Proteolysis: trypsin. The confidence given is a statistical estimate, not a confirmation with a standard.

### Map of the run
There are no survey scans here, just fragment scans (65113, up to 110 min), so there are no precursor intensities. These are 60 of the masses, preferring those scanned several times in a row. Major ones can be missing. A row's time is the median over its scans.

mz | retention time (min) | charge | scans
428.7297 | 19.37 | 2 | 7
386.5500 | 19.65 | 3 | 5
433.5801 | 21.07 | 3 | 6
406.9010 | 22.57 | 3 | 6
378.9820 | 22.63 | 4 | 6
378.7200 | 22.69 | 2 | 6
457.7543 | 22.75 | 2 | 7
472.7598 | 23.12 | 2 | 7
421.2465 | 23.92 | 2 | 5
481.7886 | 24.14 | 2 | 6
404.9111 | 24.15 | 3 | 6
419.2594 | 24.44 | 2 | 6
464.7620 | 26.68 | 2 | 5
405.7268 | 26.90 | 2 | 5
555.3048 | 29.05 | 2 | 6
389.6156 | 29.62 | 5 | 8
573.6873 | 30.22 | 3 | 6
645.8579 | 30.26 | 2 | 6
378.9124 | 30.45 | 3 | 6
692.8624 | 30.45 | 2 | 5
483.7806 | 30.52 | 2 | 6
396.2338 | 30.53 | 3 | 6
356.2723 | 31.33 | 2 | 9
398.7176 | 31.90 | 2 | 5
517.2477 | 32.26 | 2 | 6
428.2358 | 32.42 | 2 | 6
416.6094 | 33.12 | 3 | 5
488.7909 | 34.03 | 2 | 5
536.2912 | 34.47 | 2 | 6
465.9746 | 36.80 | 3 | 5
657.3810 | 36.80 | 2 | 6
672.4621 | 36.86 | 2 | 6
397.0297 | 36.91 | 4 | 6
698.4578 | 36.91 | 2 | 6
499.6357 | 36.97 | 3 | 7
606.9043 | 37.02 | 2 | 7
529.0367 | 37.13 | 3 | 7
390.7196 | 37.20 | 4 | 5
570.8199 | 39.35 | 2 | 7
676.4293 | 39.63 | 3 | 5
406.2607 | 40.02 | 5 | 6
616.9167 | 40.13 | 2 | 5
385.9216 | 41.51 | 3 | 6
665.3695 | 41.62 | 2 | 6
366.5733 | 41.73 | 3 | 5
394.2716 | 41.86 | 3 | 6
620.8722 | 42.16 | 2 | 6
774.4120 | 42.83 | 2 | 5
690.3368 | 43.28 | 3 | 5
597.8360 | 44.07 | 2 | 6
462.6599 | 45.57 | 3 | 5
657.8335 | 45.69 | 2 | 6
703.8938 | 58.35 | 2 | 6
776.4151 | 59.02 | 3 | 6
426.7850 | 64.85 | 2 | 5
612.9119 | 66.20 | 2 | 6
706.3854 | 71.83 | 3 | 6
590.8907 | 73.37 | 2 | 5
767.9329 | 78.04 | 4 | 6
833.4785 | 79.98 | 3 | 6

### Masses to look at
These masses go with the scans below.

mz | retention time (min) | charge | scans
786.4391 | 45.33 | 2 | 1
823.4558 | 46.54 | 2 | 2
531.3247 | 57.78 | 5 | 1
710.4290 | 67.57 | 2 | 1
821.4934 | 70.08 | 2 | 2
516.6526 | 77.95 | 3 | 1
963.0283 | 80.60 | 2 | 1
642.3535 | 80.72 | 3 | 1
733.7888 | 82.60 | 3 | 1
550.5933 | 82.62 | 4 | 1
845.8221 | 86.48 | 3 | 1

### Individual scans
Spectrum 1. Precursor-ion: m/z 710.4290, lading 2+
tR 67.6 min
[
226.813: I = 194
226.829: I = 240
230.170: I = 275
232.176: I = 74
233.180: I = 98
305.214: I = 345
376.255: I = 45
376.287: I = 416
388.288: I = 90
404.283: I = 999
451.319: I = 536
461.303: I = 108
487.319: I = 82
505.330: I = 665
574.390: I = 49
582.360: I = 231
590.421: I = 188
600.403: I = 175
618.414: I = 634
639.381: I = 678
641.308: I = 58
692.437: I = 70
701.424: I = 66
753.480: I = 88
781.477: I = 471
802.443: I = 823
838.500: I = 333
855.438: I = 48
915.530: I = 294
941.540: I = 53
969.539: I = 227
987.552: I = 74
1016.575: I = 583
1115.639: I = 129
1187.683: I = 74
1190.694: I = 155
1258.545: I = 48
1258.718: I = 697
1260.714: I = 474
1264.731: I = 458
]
Explained peaks: {"451.319": "y1+", "582.360": "y2+", "639.381": "y3+", "802.443": "y4+", "915.530": "y5+", "1016.575": "y6+", "404.283": "b1+", "505.330": "b2+", "618.414": "b3+", "781.477": "b4+", "838.500": "b5+", "969.539": "b6+", "487.319": "b2-H2O+", "600.403": "b3-H2O+", "376.287": "a1+", "590.421": "a3+", "753.480": "a4+", "941.540": "a6+", "701.424": "precursor-H2O++", "305.214": "cleaved tag"}
Sequences that fit:
* [TMTpro]-VTIYGMK[TMTpro]: 99%

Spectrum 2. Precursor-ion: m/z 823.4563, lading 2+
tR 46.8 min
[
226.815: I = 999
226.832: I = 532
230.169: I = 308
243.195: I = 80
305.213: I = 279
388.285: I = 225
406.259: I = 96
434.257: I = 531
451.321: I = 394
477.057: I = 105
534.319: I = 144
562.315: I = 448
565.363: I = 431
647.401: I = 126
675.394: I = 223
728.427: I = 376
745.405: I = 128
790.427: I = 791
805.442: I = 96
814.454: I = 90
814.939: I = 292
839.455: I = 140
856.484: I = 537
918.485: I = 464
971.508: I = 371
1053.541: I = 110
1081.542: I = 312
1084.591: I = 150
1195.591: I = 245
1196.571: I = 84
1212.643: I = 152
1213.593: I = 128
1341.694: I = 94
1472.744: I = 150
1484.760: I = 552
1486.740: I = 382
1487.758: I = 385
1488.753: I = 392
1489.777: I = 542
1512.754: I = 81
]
Explained peaks: {"451.321": "y1+", "565.363": "y2+", "728.427": "y3+", "856.484": "y4+", "971.508": "y5+", "1084.591": "y6+", "1212.643": "y7+", "434.257": "b1+", "562.315": "b2+", "675.394": "b3+", "790.427": "b4+", "918.485": "b5+", "1081.542": "b6+", "1195.591": "b7+", "839.455": "y4-NH3+", "406.259": "a1+", "534.319": "a2+", "647.401": "a3+", "814.454": "precursor-H2O++", "814.939": "precursor-NH3++", "305.213": "cleaved tag"}
Sequences that fit:
* [TMTpro]-EQIN[Deamidated]QYNK[TMTpro]: 99%

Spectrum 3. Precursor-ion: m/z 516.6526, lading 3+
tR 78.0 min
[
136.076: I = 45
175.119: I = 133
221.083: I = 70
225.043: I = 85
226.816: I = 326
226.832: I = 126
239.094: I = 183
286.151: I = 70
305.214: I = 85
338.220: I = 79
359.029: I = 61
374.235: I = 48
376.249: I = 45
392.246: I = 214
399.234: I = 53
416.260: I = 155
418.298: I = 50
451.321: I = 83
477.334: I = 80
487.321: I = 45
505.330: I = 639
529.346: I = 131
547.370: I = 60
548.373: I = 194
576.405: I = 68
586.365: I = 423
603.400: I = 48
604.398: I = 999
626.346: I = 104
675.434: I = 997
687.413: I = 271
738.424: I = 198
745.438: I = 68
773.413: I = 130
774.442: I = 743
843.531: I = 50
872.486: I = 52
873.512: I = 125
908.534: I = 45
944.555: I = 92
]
Explained peaks: {"175.119": "y1+", "416.260": "y3+", "529.346": "y4+", "586.365": "y5+", "687.413": "y6+", "774.442": "y7+", "873.512": "y8+", "944.555": "y9+", "392.246": "b1+", "505.330": "b2+", "604.398": "b3+", "675.434": "b4+", "286.151": "y2-NH3+", "399.234": "y3-NH3+", "487.321": "b2-H2O+", "843.531": "b6-H2O+", "477.334": "a2+", "576.405": "a3+", "305.214": "cleaved tag"}
Sequences that fit:
* [TMTpro]-SLVAVSTGLLQR: 99%

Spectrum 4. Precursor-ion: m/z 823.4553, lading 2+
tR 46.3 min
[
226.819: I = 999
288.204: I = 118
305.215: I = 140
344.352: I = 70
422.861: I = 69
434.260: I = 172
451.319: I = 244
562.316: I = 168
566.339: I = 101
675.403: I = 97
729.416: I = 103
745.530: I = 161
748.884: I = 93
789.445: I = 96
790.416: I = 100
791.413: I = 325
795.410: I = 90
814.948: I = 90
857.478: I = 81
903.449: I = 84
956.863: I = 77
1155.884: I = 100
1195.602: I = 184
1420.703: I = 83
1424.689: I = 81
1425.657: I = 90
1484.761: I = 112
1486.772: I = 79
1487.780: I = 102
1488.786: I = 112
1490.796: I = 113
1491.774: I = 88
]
Same precursor as scan 2 and at about the same time. A modification may sit on another residue here, which would move the fragments between the two sites. Recurring here: scan 2's b1+, b2+, b3+, b7+ and y1+.
Explained peaks: {"451.319": "y1+", "566.339": "y2+", "729.416": "y3+", "857.478": "y4+", "434.260": "b1+", "562.316": "b2+", "675.403": "b3+", "789.445": "b4+", "1195.602": "b7+", "814.948": "precursor-NH3++", "305.215": "cleaved tag"}
Sequences that fit:
* [TMTpro]-EQINQYN[Deamidated]K[TMTpro]: 99%

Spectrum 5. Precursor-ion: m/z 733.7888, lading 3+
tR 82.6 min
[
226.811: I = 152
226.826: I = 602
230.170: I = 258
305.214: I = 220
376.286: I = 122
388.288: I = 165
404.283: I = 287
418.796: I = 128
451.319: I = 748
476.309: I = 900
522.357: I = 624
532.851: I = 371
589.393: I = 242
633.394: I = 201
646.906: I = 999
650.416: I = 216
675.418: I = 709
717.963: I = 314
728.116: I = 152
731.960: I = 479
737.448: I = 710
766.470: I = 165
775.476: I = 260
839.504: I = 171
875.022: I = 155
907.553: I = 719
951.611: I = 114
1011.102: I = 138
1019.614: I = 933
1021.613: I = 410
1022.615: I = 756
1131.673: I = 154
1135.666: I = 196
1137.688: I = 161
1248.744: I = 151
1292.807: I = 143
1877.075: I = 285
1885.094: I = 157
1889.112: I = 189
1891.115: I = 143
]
Explained peaks: {"451.319": "y1+", "522.357": "y2+", "650.416": "y3+", "737.448": "y4+", "907.553": "y6+", "1135.666": "y8+", "1248.744": "y9+", "404.283": "b1+", "418.796": "b2++", "951.611": "b3+", "476.309": "b3++", "532.851": "b4++", "589.393": "b5++", "1292.807": "b6+", "646.906": "b6++", "675.418": "b7++", "731.960": "b8++", "775.476": "b9++", "839.504": "b10++", "875.022": "b11++", "633.394": "y3-NH3+", "766.470": "b9-H2O++", "376.286": "a1+", "728.116": "precursor-NH3+++", "305.214": "cleaved tag"}
Sequences that fit:
* [TMTpro]-VK[TMTpro]DLLDGLSQAK[TMTpro]: 99%

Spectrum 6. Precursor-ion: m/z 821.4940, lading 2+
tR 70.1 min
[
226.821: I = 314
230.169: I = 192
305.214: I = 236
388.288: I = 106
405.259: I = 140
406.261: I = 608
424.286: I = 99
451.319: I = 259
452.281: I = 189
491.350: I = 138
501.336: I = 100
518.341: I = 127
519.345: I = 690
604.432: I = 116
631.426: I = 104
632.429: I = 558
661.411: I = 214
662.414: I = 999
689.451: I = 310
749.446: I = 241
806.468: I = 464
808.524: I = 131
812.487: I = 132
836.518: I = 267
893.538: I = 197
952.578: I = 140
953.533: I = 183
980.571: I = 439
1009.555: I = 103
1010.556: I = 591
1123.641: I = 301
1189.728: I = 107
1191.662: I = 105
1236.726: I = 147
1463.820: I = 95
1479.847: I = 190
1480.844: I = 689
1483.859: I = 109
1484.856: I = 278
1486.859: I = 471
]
Explained peaks: {"451.319": "y1+", "662.414": "y3+", "749.446": "y4+", "806.468": "y5+", "953.533": "y6+", "1010.556": "y7+", "1123.641": "y8+", "1236.726": "y9+", "406.261": "b1+", "519.345": "b2+", "632.429": "b3+", "689.451": "b4+", "836.518": "b5+", "893.538": "b6+", "980.571": "b7+", "1191.662": "b9+", "501.336": "b2-H2O+", "491.350": "a2+", "604.432": "a3+", "808.524": "a5+", "952.578": "a7+", "812.487": "precursor-H2O++", "305.214": "cleaved tag"}
Sequences that fit:
* [TMTpro]-TIIGFGSPNK[TMTpro]: 99%

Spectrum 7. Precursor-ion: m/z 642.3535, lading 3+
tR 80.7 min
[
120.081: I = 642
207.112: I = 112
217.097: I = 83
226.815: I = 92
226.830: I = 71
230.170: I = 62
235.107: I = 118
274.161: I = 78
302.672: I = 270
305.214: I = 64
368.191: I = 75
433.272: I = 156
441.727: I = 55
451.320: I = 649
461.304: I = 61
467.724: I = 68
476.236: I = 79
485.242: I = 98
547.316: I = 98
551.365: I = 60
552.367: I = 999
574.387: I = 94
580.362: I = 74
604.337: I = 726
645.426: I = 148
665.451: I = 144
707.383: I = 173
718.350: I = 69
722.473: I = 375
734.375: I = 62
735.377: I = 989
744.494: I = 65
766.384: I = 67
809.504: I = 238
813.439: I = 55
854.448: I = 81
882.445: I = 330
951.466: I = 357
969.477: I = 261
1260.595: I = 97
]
Explained peaks: {"451.320": "y1+", "552.367": "y2+", "665.451": "y3+", "722.473": "y4+", "809.504": "y5+", "433.272": "b1+", "547.316": "b2+", "604.337": "b3+", "735.377": "b4+", "882.445": "b5+", "969.477": "b6+", "1260.595": "b9+", "718.350": "b4-NH3+", "951.466": "b6-H2O+", "707.383": "a4+", "854.448": "a5+", "207.112": "int. FS-CO", "217.097": "int. FS-H2O", "235.107": "int. FS", "120.081": "immonium F", "305.214": "cleaved tag"}
Sequences that fit:
* [TMTpro]-QNGMFSFSGLTK[TMTpro]: 99%

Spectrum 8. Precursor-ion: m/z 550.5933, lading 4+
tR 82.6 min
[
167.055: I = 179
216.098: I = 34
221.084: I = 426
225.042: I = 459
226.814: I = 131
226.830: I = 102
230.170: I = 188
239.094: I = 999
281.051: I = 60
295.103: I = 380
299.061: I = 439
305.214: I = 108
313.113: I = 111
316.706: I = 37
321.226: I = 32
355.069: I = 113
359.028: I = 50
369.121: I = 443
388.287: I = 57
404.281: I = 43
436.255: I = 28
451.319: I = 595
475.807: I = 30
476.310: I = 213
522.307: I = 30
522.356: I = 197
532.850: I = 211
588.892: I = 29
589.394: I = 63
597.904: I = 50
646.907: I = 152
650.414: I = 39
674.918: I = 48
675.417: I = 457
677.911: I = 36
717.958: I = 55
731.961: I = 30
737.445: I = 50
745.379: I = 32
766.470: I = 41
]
Same neutral mass as scan 5, in a different charge state and at about the same time. Recurring here: scan 5's b5++, b6++, b7++, b8++, y1+, y2+, y3+ and y4+.
Explained peaks: {"451.319": "y1+", "522.356": "y2+", "650.414": "y3+", "737.445": "y4+", "404.281": "b1+", "476.310": "b3++", "532.850": "b4++", "589.394": "b5++", "646.907": "b6++", "675.417": "b7++", "731.961": "b8++", "766.470": "b9-H2O++", "305.214": "cleaved tag"}
Sequences that fit:
* [TMTpro]-VK[TMTpro]DLLDGLSQAK[TMTpro]: 99%

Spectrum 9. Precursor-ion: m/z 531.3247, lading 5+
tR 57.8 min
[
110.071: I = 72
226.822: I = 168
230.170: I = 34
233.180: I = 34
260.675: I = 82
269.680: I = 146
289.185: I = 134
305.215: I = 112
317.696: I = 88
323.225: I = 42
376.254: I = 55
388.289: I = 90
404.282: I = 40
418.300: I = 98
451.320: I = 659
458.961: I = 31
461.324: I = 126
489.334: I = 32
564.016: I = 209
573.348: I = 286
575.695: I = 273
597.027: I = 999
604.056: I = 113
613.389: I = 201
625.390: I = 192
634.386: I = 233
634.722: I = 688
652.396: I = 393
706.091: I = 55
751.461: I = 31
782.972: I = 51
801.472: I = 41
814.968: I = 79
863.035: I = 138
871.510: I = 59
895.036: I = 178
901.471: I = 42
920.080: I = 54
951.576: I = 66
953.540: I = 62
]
Explained peaks: {"451.320": "y1+", "269.680": "y2++", "652.396": "y4+", "751.461": "y5+", "376.254": "b1+", "489.334": "b2+", "461.324": "b3++", "458.961": "b7+++", "573.348": "b10+++", "895.036": "b11++", "597.027": "b11+++", "951.576": "b12++", "634.722": "b12+++", "260.675": "y2-H2O++", "289.185": "y3-H2O++", "634.386": "y4-H2O+", "317.696": "y4-H2O++", "801.472": "b9-NH3++", "305.215": "cleaved tag"}
Sequences that fit:
* [TMTpro]-ALK[TMTpro]EPARPM[Oxidation]VAIVGGSK[TMTpro]: 95%

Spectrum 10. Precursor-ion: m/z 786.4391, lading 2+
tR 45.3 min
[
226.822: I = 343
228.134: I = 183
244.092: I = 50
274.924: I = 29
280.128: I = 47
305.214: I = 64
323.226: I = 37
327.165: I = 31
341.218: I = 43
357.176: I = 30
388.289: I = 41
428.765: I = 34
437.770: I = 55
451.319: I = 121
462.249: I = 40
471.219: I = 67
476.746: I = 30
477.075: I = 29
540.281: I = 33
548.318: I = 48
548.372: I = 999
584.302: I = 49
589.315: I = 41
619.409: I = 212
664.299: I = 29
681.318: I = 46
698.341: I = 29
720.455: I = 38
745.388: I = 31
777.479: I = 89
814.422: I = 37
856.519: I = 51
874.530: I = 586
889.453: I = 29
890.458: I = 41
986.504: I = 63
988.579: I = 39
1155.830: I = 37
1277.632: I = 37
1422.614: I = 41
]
Explained peaks: {"451.319": "y1+", "548.372": "y2+", "619.409": "y3+", "720.455": "y4+", "777.479": "y5+", "874.530": "y6+", "437.770": "y6++", "988.579": "y7+", "228.134": "b2+", "341.218": "b3+", "584.302": "b5+", "698.341": "b6+", "856.519": "y6-H2O+", "428.765": "y6-H2O++", "681.318": "b6-NH3+", "244.092": "int. DQ", "327.165": "int. PGTA", "357.176": "int. IDQ", "471.219": "int. NIDQ", "305.214": "cleaved tag"}
Sequences that fit:
* LNIDQNPGTAPK[TMTpro]: 99%

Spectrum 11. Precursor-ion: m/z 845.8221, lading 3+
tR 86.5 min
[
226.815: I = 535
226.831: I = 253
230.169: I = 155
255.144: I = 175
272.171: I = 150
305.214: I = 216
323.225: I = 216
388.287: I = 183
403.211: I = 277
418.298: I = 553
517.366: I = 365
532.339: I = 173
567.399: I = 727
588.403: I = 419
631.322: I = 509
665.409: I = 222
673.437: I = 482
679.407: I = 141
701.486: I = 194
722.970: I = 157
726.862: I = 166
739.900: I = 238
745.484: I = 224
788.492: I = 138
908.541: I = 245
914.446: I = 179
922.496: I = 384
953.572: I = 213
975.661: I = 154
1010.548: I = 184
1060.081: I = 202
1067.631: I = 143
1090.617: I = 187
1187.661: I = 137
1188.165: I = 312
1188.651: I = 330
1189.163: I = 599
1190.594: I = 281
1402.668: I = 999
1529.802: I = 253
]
Explained peaks: {"272.171": "y2+", "403.211": "y3+", "631.322": "y5+", "1190.594": "y10+", "1402.668": "y12+", "418.298": "b1+", "517.366": "b2+", "588.403": "b3+", "701.486": "b4+", "567.399": "b5++", "673.437": "b7++", "722.970": "b8++", "788.492": "b9++", "255.144": "y2-NH3+", "305.214": "cleaved tag"}
Sequences that fit:
* [TMTpro]-LVALK[TMTpro]PDVMTLDVEMPR: 99%

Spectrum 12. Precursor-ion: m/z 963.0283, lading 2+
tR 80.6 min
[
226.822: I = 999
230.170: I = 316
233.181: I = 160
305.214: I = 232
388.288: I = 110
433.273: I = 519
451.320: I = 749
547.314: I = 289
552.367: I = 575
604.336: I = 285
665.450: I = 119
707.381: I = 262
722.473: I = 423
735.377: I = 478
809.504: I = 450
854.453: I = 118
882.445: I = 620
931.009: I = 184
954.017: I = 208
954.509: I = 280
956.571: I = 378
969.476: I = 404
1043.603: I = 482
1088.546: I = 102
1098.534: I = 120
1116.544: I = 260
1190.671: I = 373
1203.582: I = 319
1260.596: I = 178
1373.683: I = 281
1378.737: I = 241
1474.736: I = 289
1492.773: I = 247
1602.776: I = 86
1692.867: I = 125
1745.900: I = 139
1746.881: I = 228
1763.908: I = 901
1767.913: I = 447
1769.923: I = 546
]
The same neutral mass as scan 7, in a different charge state and at about the same time. The peaks in common include scan 7's b5+, b6+, b9+, y1+, y2+, y3+, y4+ and y5+.
Explained peaks: {"451.320": "y1+", "552.367": "y2+", "665.450": "y3+", "722.473": "y4+", "809.504": "y5+", "956.571": "y6+", "1043.603": "y7+", "1190.671": "y8+", "1378.737": "y10+", "1492.773": "y11+", "433.273": "b1+", "547.314": "b2+", "604.336": "b3+", "735.377": "b4+", "882.445": "b5+", "969.476": "b6+", "1116.544": "b7+", "1203.582": "b8+", "1260.596": "b9+", "1373.683": "b10+", "1474.736": "b11+", "1098.534": "b7-H2O+", "707.381": "a4+", "854.453": "a5+", "1088.546": "a7+", "954.017": "precursor-H2O++", "954.509": "precursor-NH3++", "305.214": "cleaved tag"}
Sequences that fit:
* [TMTpro]-QNGMFSFSGLTK[TMTpro]: 99%

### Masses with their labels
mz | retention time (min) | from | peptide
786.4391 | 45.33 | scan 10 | LNIDQNPGTAPK[TMTpro]
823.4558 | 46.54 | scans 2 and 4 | [TMTpro]-EQIN[Deamidated]QYNK[TMTpro]
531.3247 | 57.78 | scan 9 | [TMTpro]-ALK[TMTpro]EPARPM[Oxidation]VAIVGGSK[TMTpro]
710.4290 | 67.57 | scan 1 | [TMTpro]-VTIYGMK[TMTpro]
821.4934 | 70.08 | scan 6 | [TMTpro]-TIIGFGSPNK[TMTpro]
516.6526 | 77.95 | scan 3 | [TMTpro]-SLVAVSTGLLQR
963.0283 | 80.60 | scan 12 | [TMTpro]-QNGMFSFSGLTK[TMTpro]
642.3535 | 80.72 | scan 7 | [TMTpro]-QNGMFSFSGLTK[TMTpro]
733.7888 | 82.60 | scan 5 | [TMTpro]-VK[TMTpro]DLLDGLSQAK[TMTpro]
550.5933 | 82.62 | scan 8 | [TMTpro]-VK[TMTpro]DLLDGLSQAK[TMTpro]
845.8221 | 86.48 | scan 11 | [TMTpro]-LVALK[TMTpro]PDVMTLDVEMPR